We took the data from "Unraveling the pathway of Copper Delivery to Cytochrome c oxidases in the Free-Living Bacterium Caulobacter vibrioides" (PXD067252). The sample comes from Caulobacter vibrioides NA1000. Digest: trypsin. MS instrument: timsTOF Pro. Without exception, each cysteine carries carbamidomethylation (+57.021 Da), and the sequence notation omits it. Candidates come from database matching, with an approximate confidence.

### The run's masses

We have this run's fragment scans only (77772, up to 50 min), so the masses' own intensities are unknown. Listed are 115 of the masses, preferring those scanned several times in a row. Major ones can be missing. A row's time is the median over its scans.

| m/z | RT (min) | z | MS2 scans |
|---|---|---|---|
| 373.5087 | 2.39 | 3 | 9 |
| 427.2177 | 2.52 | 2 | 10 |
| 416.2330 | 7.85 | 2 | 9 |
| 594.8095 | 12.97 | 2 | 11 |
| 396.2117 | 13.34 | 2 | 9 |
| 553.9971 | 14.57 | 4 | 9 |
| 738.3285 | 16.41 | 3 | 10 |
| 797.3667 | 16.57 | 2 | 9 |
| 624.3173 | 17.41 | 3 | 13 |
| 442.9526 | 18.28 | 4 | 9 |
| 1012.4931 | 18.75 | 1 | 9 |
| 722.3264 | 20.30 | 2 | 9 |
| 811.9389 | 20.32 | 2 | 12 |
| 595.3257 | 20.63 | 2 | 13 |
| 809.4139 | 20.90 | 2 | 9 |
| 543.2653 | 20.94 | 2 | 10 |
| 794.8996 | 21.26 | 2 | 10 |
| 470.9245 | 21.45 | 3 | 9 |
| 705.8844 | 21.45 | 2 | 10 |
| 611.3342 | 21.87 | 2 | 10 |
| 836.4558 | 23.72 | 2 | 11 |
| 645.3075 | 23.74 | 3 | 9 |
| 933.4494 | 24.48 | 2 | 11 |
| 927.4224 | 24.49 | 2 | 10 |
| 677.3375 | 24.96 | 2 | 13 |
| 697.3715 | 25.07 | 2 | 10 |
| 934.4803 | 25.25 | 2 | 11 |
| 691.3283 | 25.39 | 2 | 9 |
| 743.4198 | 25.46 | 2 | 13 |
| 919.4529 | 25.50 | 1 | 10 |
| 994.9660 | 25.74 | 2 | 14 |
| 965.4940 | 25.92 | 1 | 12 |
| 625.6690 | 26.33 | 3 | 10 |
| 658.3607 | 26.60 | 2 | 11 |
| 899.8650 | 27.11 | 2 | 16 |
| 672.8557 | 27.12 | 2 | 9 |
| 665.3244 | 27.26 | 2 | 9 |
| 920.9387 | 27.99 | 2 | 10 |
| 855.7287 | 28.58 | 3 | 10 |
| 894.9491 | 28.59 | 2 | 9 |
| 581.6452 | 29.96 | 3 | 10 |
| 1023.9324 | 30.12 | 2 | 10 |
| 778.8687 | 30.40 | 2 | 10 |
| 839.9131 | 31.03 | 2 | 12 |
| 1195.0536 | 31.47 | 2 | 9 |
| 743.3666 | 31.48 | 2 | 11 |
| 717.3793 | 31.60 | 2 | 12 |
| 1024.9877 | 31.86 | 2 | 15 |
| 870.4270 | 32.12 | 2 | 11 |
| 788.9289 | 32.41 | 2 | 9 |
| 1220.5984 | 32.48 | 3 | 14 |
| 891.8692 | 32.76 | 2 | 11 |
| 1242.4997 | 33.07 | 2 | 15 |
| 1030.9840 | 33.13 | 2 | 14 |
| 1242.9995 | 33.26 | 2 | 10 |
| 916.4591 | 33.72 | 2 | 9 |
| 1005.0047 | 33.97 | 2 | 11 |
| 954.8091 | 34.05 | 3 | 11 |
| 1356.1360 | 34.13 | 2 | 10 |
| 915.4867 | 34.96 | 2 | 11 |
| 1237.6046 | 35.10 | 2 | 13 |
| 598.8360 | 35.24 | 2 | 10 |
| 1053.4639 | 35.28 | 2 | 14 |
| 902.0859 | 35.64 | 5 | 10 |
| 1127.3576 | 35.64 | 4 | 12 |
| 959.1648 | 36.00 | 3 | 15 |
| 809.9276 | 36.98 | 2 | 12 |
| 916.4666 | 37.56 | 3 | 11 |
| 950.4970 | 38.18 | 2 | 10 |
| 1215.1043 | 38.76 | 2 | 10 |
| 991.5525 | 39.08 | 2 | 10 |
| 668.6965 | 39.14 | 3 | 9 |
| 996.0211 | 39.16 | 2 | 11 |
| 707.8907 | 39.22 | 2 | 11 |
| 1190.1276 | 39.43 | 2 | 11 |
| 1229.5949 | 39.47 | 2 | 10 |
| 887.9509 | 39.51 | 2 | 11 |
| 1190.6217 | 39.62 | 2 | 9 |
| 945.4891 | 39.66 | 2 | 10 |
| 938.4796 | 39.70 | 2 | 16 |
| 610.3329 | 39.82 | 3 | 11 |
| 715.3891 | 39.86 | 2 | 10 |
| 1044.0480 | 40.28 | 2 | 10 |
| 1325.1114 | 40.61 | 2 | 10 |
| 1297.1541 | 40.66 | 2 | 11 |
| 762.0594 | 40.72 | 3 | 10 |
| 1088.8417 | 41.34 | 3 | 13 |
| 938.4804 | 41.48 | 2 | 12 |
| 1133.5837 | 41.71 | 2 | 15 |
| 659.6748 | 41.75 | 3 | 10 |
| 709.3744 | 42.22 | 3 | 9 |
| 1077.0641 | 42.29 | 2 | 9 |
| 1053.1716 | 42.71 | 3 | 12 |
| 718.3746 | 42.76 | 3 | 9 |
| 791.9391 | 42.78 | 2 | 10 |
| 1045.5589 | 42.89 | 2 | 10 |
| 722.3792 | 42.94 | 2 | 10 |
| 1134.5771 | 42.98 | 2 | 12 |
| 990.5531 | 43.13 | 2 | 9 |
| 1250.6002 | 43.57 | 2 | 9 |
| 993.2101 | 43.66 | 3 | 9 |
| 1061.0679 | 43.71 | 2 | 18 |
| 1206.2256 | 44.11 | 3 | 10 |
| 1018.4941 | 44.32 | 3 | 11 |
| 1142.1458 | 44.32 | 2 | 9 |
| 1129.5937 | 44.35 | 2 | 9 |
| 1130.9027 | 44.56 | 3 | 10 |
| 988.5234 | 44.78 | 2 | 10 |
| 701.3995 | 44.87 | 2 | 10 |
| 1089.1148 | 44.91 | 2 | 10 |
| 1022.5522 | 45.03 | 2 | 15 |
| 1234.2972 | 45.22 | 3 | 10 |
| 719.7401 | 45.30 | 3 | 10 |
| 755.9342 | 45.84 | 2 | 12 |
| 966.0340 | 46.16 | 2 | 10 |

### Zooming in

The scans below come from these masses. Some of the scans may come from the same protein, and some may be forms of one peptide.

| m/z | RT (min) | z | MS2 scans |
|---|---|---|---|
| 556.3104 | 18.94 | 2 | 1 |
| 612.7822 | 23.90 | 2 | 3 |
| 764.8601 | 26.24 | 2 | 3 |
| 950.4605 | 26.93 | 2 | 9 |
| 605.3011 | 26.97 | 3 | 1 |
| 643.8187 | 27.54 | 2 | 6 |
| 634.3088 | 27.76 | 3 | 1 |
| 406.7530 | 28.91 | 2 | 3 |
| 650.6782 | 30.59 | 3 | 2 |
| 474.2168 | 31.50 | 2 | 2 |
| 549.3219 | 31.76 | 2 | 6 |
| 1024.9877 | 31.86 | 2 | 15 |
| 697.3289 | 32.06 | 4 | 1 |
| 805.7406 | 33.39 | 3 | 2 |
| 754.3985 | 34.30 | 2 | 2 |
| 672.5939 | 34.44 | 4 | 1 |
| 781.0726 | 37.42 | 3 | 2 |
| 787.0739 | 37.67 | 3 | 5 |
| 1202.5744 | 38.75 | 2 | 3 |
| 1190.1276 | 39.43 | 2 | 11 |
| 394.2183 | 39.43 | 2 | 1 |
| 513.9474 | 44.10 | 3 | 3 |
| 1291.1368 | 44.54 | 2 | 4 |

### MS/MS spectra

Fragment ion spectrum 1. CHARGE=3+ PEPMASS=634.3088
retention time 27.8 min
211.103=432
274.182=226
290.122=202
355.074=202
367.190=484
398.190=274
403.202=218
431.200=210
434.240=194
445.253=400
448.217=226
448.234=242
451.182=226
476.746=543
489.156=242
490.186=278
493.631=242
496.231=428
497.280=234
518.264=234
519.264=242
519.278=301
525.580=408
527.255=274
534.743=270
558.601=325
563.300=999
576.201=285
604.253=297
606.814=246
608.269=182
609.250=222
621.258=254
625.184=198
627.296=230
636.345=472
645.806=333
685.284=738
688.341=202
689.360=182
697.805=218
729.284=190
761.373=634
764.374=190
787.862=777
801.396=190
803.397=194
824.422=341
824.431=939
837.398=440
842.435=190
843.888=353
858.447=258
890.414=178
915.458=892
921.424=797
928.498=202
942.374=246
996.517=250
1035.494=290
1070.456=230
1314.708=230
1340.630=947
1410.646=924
Peptide candidates:
1. LNVYASAEYEKN(deam)DEVR (0.85)
Labelled peaks: 518.264 (y4) | 525.580 (y13(3+)) | 527.255 (y8(2+)) | 558.601 (y14(3+)) | 627.296 (y10(2+)) | 697.805 (y12-17(2+)) | 787.862 (y13(2+)) | 837.398 (y14(2+)) | 1035.494 (y8-18) | 1340.630 (y11)

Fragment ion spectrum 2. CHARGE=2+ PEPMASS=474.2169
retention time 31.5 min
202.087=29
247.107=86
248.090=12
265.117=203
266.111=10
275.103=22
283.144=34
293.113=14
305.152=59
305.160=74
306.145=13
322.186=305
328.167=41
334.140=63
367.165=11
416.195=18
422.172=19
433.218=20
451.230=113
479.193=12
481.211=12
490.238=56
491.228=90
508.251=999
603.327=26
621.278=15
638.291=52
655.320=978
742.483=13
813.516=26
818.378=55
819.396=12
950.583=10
Peptide candidates:
1. EYFGEFR (0.99)
Labelled peaks: 265.117 (a2) | 275.103 (b2-18) | 293.113 (b2) | 305.160 (y2-17) | 322.186 (y2) | 328.167 (y5(2+)) | 334.140 (FGE internal) | 422.172 (b3-18) | 433.218 (y3-18) | 451.230 (y3) | 479.193 (b4-18) | 481.211 (FGEF internal) | 490.238 (y4-18) | 491.228 (y4-17) | 508.251 (y4) | 638.291 (y5-17) | 655.320 (y5) | 818.378 (y6)

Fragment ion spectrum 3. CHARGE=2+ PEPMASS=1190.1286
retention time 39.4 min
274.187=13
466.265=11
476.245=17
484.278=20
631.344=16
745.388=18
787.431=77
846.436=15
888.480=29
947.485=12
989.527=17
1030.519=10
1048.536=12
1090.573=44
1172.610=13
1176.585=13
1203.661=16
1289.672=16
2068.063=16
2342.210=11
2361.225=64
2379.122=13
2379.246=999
Peptide candidates:
1. TPITAFNTTTGAITTTPTISDVR (0.99)
Labelled peaks: 274.187 (y2) | 466.265 (b5-18) | 476.245 (y4) | 484.278 (b5) | 631.344 (b6) | 745.388 (b7) | 787.431 (y7) | 846.436 (b8) | 888.480 (y8) | 947.485 (b9) | 989.527 (y9) | 1030.519 (b10-18) | 1048.536 (b10) | 1090.573 (y10) | 1176.585 (b12) | 1203.661 (y11) | 1289.672 (b13) | 2068.063 (y20) | 2379.246 (precursor)

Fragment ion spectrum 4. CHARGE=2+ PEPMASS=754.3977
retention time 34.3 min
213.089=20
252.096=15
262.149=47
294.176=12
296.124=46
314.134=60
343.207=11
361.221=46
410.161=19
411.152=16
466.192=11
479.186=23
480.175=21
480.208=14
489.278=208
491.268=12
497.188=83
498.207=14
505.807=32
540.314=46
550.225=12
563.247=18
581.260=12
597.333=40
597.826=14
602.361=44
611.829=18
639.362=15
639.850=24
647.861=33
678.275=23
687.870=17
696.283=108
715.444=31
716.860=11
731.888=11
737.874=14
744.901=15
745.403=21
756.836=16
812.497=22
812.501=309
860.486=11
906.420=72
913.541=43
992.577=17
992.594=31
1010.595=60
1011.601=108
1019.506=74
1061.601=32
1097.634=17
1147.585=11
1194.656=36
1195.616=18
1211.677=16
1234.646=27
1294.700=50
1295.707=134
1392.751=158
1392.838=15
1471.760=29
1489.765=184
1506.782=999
Peptide candidates:
1. DPTN(-nh3)SPTPLIQVSR (0.40)
Labelled peaks: 213.089 (b2) | 262.149 (y2) | 296.124 (b3-18) | 314.134 (b3) | 343.207 (y3-18) | 361.221 (y3) | 411.152 (b4) | 480.175 (b5-18) | 480.208 (PTN(-nh3)SP internal) | 489.278 (y4) | 505.807 (y9(2+)) | 540.314 (y10-18(2+)) | 581.260 (PTN(-nh3)SPT internal) | 597.826 (y11(2+)) | 602.361 (y5) | 639.850 (y12-17(2+)) | 678.275 (b7-18) | 687.870 (y13-18(2+)) | 696.283 (b7) | 715.444 (y6) | 812.501 (y7) | 906.420 (b9) | 913.541 (y8) | 992.594 (y9-18) | 1010.595 (y9) | 1019.506 (b10) | 1097.634 (y10) | 1147.585 (b11) | 1194.656 (y11) | 1295.707 (y12) | 1392.751 (y13)

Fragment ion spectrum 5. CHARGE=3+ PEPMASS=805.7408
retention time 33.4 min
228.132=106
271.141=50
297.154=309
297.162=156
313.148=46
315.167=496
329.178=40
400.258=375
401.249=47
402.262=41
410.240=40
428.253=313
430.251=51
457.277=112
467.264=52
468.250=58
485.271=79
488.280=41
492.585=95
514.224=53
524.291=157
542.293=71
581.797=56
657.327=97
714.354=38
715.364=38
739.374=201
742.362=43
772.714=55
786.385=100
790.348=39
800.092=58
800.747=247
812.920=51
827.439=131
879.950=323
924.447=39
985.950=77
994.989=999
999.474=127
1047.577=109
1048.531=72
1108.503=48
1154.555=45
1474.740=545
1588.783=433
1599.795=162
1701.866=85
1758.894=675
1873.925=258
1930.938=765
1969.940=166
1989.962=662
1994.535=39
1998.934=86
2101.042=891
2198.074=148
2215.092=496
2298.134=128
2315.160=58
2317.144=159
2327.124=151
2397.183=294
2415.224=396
Peptide candidates:
1. VTNIGGDGLNPNTDFSQGSRLPR (0.99)
Labelled peaks: 297.154 (b3-18) | 315.167 (b3) | 400.258 (a4) | 410.240 (b4-18) | 428.253 (b4) | 457.277 (a5) | 467.264 (b5-18) | 468.250 (b5-17) | 485.271 (b5) | 524.291 (y9(2+)) | 542.293 (b6) | 581.797 (y10(2+)) | 657.327 (b7) | 714.354 (b8) | 772.714 (y22(3+)) | 786.385 (y14-17(2+)) | 827.439 (b9) | 879.950 (y16(2+)) | 924.447 (b10-17) | 1047.577 (y9) | 1474.740 (y13) | 1588.783 (y14) | 1701.866 (y15) | 1758.894 (y16) | 1873.925 (y17) | 1930.938 (y18) | 1969.940 (y19-18) | 2101.042 (y20) | 2198.074 (y21-17) | 2215.092 (y21) | 2298.134 (y22-18)

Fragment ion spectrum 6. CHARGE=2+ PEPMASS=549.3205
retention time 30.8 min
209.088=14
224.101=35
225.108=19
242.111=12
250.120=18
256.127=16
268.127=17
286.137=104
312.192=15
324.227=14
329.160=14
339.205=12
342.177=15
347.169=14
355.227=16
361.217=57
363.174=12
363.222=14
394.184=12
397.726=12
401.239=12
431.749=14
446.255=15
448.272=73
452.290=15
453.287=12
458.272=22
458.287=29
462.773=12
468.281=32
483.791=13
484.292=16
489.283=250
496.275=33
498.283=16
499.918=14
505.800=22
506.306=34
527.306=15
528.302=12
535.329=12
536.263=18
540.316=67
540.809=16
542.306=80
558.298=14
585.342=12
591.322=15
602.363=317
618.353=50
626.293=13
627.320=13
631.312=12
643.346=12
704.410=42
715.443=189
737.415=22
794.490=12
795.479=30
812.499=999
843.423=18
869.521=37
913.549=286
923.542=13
Peptide candidates:
1. SPTPLIQVSR (0.99)
Labelled peaks: 268.127 (b3-18) | 286.137 (b3) | 312.192 (TPL internal) | 324.227 (PLI internal) | 361.217 (y3) | 448.272 (y8-18(2+)) | 468.281 (a5) | 489.283 (y4) | 496.275 (b5) | 505.800 (y9(2+)) | 540.316 (precursor-18(2+)) | 540.809 (precursor-17(2+)) | 585.342 (y5-17) | 602.363 (y5) | 715.443 (y6) | 737.415 (b7) | 794.490 (y7-18) | 795.479 (y7-17) | 812.499 (y7) | 913.549 (y8)

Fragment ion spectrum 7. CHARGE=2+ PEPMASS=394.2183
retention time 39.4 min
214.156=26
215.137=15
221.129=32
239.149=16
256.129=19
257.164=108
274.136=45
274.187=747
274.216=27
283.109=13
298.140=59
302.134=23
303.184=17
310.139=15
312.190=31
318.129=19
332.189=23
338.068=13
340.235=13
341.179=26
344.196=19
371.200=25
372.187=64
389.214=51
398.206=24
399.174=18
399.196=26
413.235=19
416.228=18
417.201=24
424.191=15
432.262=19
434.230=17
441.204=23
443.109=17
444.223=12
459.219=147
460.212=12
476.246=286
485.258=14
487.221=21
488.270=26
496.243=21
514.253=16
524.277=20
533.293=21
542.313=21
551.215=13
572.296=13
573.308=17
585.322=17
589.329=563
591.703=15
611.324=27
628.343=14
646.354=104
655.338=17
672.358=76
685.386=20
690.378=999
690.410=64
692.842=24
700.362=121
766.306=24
Peptide candidates:
1. PTISDVR (0.99)
Labelled peaks: 215.137 (TI internal) | 257.164 (y2-17) | 274.187 (y2) | 302.134 (SDV internal) | 312.190 (b3) | 371.200 (y3-18) | 372.187 (y3-17) | 389.214 (y3) | 417.201 (TISD internal) | 459.219 (y4-17) | 476.246 (y4) | 496.243 (b5-18) | 514.253 (b5) | 589.329 (y5) | 690.378 (y6)

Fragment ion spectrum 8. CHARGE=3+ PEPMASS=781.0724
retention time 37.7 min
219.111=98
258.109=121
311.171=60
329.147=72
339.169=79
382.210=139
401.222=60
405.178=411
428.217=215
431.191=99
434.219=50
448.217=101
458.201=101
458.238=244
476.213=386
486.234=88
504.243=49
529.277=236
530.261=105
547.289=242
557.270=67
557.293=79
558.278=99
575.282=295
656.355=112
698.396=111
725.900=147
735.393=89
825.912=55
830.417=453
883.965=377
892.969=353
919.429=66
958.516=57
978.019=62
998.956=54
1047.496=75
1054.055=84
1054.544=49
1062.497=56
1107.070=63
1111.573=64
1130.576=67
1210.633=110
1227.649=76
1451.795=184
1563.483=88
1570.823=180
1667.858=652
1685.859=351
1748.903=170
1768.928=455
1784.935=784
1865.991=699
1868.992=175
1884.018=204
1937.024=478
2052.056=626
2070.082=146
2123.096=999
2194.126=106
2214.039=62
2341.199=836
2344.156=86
Peptide candidates: no confident match

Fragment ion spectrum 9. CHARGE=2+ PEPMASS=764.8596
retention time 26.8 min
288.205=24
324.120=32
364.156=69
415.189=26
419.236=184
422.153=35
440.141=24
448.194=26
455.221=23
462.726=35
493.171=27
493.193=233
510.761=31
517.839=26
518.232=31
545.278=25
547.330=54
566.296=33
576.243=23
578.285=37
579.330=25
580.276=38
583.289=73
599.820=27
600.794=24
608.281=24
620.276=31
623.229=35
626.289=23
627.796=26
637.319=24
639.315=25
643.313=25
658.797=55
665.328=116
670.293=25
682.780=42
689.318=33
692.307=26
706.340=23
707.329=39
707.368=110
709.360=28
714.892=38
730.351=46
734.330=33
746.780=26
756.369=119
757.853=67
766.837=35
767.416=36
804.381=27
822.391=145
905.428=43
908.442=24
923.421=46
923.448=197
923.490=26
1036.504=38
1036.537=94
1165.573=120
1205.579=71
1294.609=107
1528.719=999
Peptide candidates:
1. AYEEITN(deam)CKPFR (0.99)
Labelled peaks: 364.156 (b3) | 419.236 (y3) | 493.193 (b4) | 547.330 (y4) | 583.289 (y9(2+)) | 689.318 (b6-18) | 707.329 (b6) | 707.368 (y5) | 822.391 (y6) | 905.428 (y7-18) | 923.448 (y7) | 1036.537 (y8) | 1165.573 (y9) | 1294.609 (y10) | 1528.719 (precursor)

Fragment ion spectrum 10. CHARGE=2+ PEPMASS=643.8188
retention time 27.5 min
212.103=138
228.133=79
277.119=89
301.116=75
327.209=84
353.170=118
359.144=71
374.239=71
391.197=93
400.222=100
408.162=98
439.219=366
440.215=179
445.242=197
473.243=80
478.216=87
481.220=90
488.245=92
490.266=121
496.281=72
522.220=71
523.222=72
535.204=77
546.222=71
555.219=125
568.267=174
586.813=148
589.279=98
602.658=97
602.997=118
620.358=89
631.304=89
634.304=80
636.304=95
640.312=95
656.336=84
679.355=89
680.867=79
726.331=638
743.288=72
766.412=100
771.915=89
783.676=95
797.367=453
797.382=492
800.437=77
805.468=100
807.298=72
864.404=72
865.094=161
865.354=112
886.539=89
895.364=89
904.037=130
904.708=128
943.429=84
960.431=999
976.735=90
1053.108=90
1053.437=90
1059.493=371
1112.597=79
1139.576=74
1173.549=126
Peptide candidates:
1. LNVYASAEYEK (0.99)
Labelled peaks: 228.133 (b2) | 327.209 (b3) | 439.219 (y3) | 473.243 (b4-17) | 490.266 (b4) | 568.267 (y4) | 631.304 (b6-17) | 726.331 (y6) | 797.367 (y7) | 960.431 (y8) | 1059.493 (y9) | 1173.549 (y10)

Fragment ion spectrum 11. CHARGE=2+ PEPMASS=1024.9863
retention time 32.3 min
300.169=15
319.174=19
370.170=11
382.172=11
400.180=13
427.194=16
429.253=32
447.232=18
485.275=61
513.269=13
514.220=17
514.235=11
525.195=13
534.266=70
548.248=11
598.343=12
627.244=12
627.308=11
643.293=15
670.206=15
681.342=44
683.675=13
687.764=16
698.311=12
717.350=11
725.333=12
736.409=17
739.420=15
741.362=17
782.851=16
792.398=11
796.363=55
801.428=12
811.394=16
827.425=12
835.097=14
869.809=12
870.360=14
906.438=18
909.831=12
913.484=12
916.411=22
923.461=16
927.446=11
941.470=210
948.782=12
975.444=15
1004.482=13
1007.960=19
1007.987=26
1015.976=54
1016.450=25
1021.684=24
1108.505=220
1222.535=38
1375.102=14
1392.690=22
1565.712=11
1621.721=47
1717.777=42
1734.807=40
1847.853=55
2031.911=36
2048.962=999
Relative to scan 5, the neutral mass is about 366.24 Da lighter. The peaks in common include scan 5's b5 and b9. Moved by the same mass: that scan's y9 to 681.342 (y6 here), y13 to 1108.505 (y10 here), y14 to 1222.535 (y11 here), y20 to 1734.807 (y17 here).
Peptide candidates:
1. VTNIGGDGLNPNTDFSQGSR (0.99)
Labelled peaks: 319.174 (y3) | 400.180 (DGLN internal) | 427.194 (NPNT internal) | 447.232 (y4) | 485.275 (b5) | 534.266 (y5) | 681.342 (y6) | 782.851 (y15(2+)) | 796.363 (y7) | 827.425 (b9) | 916.411 (y18-17(2+)) | 923.461 (b10-18) | 941.470 (b10) | 975.444 (y19(2+)) | 1015.976 (precursor-18(2+)) | 1108.505 (y10) | 1222.535 (y11) | 1621.721 (y16) | 1717.777 (y17-17) | 1734.807 (y17) | 2048.962 (precursor)

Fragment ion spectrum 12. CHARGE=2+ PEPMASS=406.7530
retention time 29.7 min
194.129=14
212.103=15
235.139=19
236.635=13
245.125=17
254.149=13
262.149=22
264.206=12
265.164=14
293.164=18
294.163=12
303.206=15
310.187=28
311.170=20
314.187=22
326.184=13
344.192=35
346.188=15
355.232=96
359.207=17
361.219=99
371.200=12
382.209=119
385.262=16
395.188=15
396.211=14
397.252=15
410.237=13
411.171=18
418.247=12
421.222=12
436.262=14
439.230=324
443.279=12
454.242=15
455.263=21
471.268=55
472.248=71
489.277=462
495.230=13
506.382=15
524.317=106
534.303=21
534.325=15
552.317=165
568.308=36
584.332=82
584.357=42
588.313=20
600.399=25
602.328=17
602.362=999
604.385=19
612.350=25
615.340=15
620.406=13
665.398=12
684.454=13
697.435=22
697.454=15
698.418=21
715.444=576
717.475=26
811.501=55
Compared with scan 6, this peptide measures about 285.14 Da lighter. Recurring here: that scan's y3, y4, y5 and y6.
Peptide candidates:
1. PLIQVSR (0.98)
Labelled peaks: 245.125 (y2-17) | 262.149 (y2) | 344.192 (y3-17) | 355.232 (LIQ internal) | 361.219 (y3) | 471.268 (y4-18) | 472.248 (y4-17) | 489.277 (y4) | 534.325 (b5-17) | 584.357 (y5-18) | 602.362 (y5) | 697.435 (y6-18) | 698.418 (y6-17) | 715.444 (y6)

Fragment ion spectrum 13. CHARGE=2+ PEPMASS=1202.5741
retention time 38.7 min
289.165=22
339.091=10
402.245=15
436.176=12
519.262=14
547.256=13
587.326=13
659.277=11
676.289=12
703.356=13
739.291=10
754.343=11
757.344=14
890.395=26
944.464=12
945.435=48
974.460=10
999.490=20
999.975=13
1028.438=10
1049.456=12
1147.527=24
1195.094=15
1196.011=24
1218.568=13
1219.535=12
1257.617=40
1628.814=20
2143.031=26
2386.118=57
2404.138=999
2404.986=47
Peptide candidates:
1. NFDGLEVDGTVAQIN(deam)QDGQLNR (0.50)
2. NFDGLEVDGTVAQINQ(deam)DGQLNR (0.30)
3. NFDGLEVDGTVAQ(deam)INQDGQLNR (0.05)
The doubt is over which residue is modified.
Labelled peaks (best match): 289.165 (y2) | 402.245 (y3) | 547.256 (b5) | 587.326 (y5) | 659.277 (b6-17) | 676.289 (b6) | 757.344 (b7-18) | 890.395 (b8) | 945.435 (y8) | 1147.527 (b11) | 1218.568 (b12) | 1257.617 (y11) | 2143.031 (y20) | 2404.138 (precursor)

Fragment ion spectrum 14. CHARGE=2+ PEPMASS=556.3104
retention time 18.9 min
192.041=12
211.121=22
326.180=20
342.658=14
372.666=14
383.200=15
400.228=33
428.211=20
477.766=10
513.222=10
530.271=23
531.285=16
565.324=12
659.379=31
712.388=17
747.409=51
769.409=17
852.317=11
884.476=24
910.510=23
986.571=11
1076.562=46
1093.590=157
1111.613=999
Peptide candidates:
1. ARHSLFGPAR (0.90)
Labelled peaks: 211.121 (b2-17) | 326.180 (y3-17) | 383.200 (y4-17) | 400.228 (y4) | 530.271 (y5-17) | 565.324 (b5) | 712.388 (b6) | 747.409 (y7) | 769.409 (b7) | 884.476 (y8) | 1111.613 (precursor)

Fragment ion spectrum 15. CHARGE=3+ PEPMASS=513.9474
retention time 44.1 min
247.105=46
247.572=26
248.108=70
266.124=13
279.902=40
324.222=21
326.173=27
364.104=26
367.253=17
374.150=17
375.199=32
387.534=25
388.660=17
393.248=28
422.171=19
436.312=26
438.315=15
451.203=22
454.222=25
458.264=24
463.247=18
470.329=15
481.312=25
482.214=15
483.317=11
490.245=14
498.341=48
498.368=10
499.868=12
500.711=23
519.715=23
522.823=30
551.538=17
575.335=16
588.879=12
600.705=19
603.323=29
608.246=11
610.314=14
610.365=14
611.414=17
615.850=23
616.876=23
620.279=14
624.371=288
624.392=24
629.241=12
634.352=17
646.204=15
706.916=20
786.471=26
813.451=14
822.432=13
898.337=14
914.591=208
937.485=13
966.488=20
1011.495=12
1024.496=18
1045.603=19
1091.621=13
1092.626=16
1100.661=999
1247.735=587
Compared with scan 2, this peptide measures about 592.40 Da heavier. Moved by the same mass, divided by the ion's charge: scan 2's y2 to 914.591 (y7 here), y4 to 1100.661 (y9 here), y5 to 1247.735 (y10 here), y5(2+) to 624.371 (y10(2+) here).
Peptide candidates:
1. EYFGEFRLPLLR (0.90)
Labelled peaks: 422.171 (b3-18) | 481.312 (y4-17) | 490.245 (GEFR internal) | 498.341 (y4) | 608.246 (b5-18) | 611.414 (y5) | 615.850 (y10-17(2+)) | 624.371 (y10(2+)) | 914.591 (y7) | 1024.496 (b8-18) | 1100.661 (y9) | 1247.735 (y10)

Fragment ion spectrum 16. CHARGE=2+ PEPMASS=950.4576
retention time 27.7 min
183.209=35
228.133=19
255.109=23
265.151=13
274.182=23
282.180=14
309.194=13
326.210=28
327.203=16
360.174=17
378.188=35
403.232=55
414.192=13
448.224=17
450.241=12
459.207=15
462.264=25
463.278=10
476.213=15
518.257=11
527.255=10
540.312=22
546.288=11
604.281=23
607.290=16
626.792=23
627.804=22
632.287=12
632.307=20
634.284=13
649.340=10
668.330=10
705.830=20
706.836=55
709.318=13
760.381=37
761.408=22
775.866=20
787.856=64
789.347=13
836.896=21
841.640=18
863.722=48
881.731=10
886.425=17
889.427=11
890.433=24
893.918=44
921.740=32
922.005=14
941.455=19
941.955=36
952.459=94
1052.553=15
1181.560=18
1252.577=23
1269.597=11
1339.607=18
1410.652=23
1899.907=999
Compared with scan 1, the neutral mass is about 1.00 Da lighter. The peaks in common include scan 1's y4. Shifted by that mass, divided by the ion's charge: scan 1's y10(2+) to 626.792, y11 to 1339.607, y14(2+) to 836.896.
Peptide candidates:
1. LNVYASAEYEKNDEVR (0.99)
Labelled peaks: 228.133 (b2) | 274.182 (y2) | 309.194 (b3-18) | 327.203 (b3) | 403.232 (y3) | 518.257 (y4) | 626.792 (y10(2+)) | 632.307 (y5) | 705.830 (y12(2+)) | 760.381 (y6) | 836.896 (y14(2+)) | 889.427 (y7) | 893.918 (y15(2+)) | 941.455 (precursor-18(2+)) | 941.955 (precursor-17(2+)) | 1181.560 (y9) | 1252.577 (y10) | 1339.607 (y11) | 1410.652 (y12) | 1899.907 (precursor)

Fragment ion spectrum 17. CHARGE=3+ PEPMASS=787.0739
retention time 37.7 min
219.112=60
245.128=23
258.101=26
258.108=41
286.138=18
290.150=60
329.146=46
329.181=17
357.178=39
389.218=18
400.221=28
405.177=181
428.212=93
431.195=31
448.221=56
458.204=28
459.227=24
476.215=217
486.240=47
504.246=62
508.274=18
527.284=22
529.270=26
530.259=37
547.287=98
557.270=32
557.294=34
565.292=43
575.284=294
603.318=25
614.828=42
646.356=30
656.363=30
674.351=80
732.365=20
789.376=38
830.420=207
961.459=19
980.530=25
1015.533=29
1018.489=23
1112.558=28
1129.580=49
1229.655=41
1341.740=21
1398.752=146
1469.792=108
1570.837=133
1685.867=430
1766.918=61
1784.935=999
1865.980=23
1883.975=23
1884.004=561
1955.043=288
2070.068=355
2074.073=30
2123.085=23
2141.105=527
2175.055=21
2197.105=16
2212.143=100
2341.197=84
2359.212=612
Peptide candidates:
1. FAADAVVDTAGIVNGKPGEIVCR (0.99)
Labelled peaks: 219.112 (b2) | 258.108 (AAD internal) | 286.138 (DAV internal) | 290.150 (b3) | 329.146 (AADA internal) | 357.178 (ADAV internal) | 405.177 (b4) | 448.221 (a5) | 458.204 (b5-18) | 476.215 (b5) | 508.274 (y9(2+)) | 547.287 (a6) | 557.270 (b6-18) | 565.292 (y10(2+)) | 575.284 (b6) | 614.828 (y11(2+)) | 646.356 (a7) | 674.351 (b7) | 789.376 (b8) | 830.420 (y7) | 961.459 (b10) | 1015.533 (y9) | 1018.489 (b11) | 1112.558 (y10-17) | 1129.580 (y10) | 1341.740 (y12) | 1398.752 (y13) | 1469.792 (y14) | 1570.837 (y15) | 1685.867 (y16) | 1766.918 (y17-18) | 1784.935 (y17) | 1865.980 (y18-18) | 1884.004 (y18) | 1955.043 (y19) | 2070.068 (y20) | 2123.085 (y21-18) | 2141.105 (y21) | 2212.143 (y22) | 2359.212 (precursor)

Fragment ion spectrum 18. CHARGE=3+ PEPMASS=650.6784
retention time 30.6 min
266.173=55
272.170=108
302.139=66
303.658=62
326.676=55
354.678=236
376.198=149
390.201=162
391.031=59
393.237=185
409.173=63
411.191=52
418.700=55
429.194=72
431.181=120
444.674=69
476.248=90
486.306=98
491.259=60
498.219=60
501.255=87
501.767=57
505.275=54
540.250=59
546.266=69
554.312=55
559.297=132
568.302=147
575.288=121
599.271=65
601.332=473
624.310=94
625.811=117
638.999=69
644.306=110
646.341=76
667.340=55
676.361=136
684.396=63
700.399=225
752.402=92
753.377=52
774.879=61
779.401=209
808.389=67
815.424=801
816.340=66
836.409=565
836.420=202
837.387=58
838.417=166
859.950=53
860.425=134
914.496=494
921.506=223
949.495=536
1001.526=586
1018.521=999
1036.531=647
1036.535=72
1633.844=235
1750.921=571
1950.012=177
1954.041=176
Peptide candidates:
1. RHVGSNGAGLSVDVDTIPR (0.99)
Labelled peaks: 266.173 (a2) | 272.170 (y2) | 354.678 (b7(2+)) | 390.201 (b8(2+)) | 393.237 (b3) | 431.181 (DVDT internal) | 486.306 (y4) | 559.297 (b12-18(2+)) | 568.302 (b12(2+)) | 601.332 (y5) | 625.811 (b13(2+)) | 700.399 (y6) | 774.879 (b16-17(2+)) | 779.401 (b8) | 815.424 (y7) | 836.409 (b9) | 914.496 (y8) | 921.506 (a10) | 949.495 (b10) | 1001.526 (y9) | 1018.521 (b11-18) | 1036.531 (b11) | 1950.012 (precursor)

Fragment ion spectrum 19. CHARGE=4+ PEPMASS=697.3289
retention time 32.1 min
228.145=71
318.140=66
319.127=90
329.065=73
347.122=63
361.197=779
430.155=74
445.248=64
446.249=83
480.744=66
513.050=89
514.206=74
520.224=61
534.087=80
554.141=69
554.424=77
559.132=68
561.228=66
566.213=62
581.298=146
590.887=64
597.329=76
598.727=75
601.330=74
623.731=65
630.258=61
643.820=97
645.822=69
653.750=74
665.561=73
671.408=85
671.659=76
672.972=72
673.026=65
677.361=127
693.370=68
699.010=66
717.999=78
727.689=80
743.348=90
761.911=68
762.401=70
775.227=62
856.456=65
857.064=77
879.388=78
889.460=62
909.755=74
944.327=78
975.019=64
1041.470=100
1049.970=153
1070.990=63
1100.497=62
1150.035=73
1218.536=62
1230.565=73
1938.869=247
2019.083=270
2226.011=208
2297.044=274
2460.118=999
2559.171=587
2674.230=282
Compared with scan 10, the neutral mass is about 1499.66 Da heavier. Shifted by that mass: scan 10's y3 to 1938.869 (y15 here), y6 to 2226.011 (y18 here), y7 to 2297.044 (y19 here), y8 to 2460.118 (y20 here), y9 to 2559.171 (y21 here).
Peptide candidates:
1. LNVYASAEYEKNDEVRDSQVDWR (0.90)
Labelled peaks: 361.197 (y2) | 1230.565 (y20(2+)) | 1938.869 (y15) | 2226.011 (y18) | 2297.044 (y19) | 2460.118 (y20) | 2559.171 (y21)

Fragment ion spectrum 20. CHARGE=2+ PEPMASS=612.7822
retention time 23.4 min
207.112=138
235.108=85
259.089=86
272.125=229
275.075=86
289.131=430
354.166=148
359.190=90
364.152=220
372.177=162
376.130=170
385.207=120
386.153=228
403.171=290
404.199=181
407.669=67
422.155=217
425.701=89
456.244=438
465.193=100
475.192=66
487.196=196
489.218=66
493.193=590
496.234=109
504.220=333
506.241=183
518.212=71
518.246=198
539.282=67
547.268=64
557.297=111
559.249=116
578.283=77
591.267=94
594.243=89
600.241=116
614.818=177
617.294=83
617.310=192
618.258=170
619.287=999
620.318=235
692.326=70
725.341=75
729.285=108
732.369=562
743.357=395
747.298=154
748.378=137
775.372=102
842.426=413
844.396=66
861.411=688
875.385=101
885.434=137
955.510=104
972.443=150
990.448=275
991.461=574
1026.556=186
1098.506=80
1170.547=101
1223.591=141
Relative to scan 9, this peptide measures about 304.15 Da lighter. The peaks in common include scan 9's b3 and b4. Shifted by that mass: that scan's y6 to 518.246 (y4 here), y7 to 619.287 (y5 here), y8 to 732.369 (y6 here), y9 to 861.411 (y7 here), y10 to 990.448 (y8 here).
Peptide candidates:
1. AYEEITNCKP (0.99)
Labelled peaks: 207.112 (a2) | 235.108 (b2) | 354.166 (EEI-18 internal) | 364.152 (b3) | 372.177 (EEI internal) | 376.130 (TNC internal) | 404.199 (y3) | 422.155 (YEE internal) | 493.193 (b4) | 504.220 (TNCK internal) | 518.246 (y4) | 619.287 (y5) | 732.369 (y6) | 844.396 (y7-17) | 861.411 (y7) | 972.443 (y8-18) | 990.448 (y8)

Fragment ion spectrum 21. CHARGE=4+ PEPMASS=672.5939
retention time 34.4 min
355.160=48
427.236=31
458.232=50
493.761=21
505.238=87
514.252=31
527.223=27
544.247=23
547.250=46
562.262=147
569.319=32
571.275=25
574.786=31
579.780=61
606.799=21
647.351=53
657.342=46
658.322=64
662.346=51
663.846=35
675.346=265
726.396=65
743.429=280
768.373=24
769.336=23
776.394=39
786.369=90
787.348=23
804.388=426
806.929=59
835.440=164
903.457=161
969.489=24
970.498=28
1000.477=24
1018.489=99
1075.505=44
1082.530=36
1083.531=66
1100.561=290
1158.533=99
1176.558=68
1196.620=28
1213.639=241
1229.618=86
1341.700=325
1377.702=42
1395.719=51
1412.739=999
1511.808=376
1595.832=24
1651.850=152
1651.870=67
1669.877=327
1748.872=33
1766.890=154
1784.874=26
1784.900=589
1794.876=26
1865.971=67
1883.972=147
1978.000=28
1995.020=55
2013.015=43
Peptide candidates:
1. KNFDGLEVDGTVAQINQDGQLNRR (0.99)
Labelled peaks: 493.761 (y8(2+)) | 505.238 (b4) | 544.247 (b5-18) | 562.262 (b5) | 579.780 (b11-18(2+)) | 647.351 (a6) | 657.342 (b6-18) | 658.322 (b6-17) | 662.346 (y11-18(2+)) | 675.346 (b6) | 726.396 (y6-17) | 743.429 (y6) | 776.394 (a7) | 786.369 (b7-18) | 804.388 (b7) | 806.929 (y14(2+)) | 835.440 (y15(2+)) | 903.457 (b8) | 969.489 (y8-17) | 970.498 (y8-17 isotope) | 1000.477 (b9-18) | 1018.489 (b9) | 1075.505 (b10) | 1083.531 (y9-17) | 1100.561 (y9) | 1158.533 (b11-18) | 1176.558 (b11) | 1196.620 (y10-17) | 1213.639 (y10) | 1341.700 (y11) | 1395.719 (y12-17) | 1412.739 (y12) | 1511.808 (y13) | 1595.832 (y14-17) | 1651.870 (y15-18) | 1669.877 (y15) | 1766.890 (y16-18) | 1784.900 (y16) | 1865.971 (y17-18) | 1883.972 (y17) | 1995.020 (y18-18) | 2013.015 (y18)

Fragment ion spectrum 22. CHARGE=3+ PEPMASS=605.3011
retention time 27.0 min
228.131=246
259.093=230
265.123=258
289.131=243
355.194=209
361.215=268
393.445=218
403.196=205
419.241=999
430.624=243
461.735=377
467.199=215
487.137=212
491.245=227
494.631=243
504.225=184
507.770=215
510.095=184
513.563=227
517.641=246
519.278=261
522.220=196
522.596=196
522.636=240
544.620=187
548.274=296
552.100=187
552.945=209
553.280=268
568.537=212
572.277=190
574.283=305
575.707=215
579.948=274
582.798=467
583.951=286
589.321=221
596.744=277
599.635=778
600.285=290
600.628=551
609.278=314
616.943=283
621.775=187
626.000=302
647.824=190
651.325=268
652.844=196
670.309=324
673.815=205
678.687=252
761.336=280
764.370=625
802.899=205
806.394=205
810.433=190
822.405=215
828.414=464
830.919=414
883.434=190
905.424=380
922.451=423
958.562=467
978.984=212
Peptide candidates:
1. GTKAYEEITNCKPFR (0.90)
Labelled peaks: 419.241 (y3) | 461.735 (y7(2+)) | 504.225 (TNCK internal) | 574.283 (y9-17(2+)) | 582.798 (y9(2+)) | 599.635 (precursor-17(3+)) | 761.336 (b7-18) | 764.370 (y12(2+)) | 828.414 (y13(2+)) | 905.424 (y7-17) | 922.451 (y7)

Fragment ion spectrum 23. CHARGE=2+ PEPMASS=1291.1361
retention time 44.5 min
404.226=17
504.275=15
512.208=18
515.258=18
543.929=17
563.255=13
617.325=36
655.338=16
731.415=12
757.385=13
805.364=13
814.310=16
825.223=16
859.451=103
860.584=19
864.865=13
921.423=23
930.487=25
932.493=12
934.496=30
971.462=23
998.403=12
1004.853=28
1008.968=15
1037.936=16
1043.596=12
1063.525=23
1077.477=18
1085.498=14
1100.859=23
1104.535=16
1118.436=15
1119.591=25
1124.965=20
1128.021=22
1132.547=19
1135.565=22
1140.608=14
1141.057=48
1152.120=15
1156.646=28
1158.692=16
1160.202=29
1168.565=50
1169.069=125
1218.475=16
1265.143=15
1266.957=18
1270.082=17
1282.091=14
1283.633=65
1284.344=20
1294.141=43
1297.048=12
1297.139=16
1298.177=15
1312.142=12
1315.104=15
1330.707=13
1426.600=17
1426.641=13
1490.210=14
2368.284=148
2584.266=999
Peptide candidates:
1. VFGPGGM(ox)TQDAANYLLAEINVQEK (0.90)
Labelled peaks: 515.258 (b6) | 617.325 (y5) | 859.451 (y7) | 930.487 (y8) | 1077.477 (b11) | 1156.646 (y10)

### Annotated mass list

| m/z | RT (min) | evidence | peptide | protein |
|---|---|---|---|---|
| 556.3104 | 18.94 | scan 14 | ARHSLFGPAR | chvT |
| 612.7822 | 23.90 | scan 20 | AYEEITNCKP | chvT |
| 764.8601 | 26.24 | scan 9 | AYEEITN(deam)CKPFR | chvT |
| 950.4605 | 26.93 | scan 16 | LNVYASAEYEKNDEVR | chvT |
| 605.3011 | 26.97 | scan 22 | GTKAYEEITNCKPFR | chvT |
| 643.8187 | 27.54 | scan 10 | LNVYASAEYEK | chvT |
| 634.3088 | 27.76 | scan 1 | LNVYASAEYEKN(deam)DEVR | chvT |
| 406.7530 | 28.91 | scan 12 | PLIQVSR | chvT |
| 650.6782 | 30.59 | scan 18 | RHVGSNGAGLSVDVDTIPR | chvT |
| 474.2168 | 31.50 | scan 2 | EYFGEFR | chvT |
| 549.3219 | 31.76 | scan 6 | SPTPLIQVSR | chvT |
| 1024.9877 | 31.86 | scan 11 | VTNIGGDGLNPNTDFSQGSR | chvT |
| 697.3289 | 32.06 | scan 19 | LNVYASAEYEKNDEVRDSQVDWR | chvT |
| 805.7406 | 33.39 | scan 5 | VTNIGGDGLNPNTDFSQGSRLPR | chvT |
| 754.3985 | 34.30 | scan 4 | DPTN(-nh3)SPTPLIQVSR (only a guess) | chvT, if the peptide is right |
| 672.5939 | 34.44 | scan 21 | KNFDGLEVDGTVAQINQDGQLNRR | chvT |
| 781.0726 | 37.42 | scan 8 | unknown | - |
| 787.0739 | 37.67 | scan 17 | FAADAVVDTAGIVNGKPGEIVCR | chvT |
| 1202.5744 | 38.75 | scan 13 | NFDGLEVDGTVAQIN(deam)QDGQLNR (site uncertain) | chvT |
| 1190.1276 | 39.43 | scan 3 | TPITAFNTTTGAITTTPTISDVR | chvT |
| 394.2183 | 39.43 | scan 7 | PTISDVR | chvT |
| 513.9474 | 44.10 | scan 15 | EYFGEFRLPLLR | chvT |
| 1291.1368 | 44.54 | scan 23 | VFGPGGM(ox)TQDAANYLLAEINVQEK | chvT |

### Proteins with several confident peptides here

- Scans 1, 2, 3, 5, 6, 7, 9, 10, 11, 12, 13, 14, 15, 16, 17, 18, 19, 20, 21, 22 and 23: 20 peptides of TonB-dependent outer membrane receptor ChvT (chvT, A0A0H3CCA6). These scans cover residues 58-67, 128-146, 178-201, 215-237, 345-367, 451-483, 538-560, 589-627 and 694-705 of its 1093 residues. Scan 4 may belong here too.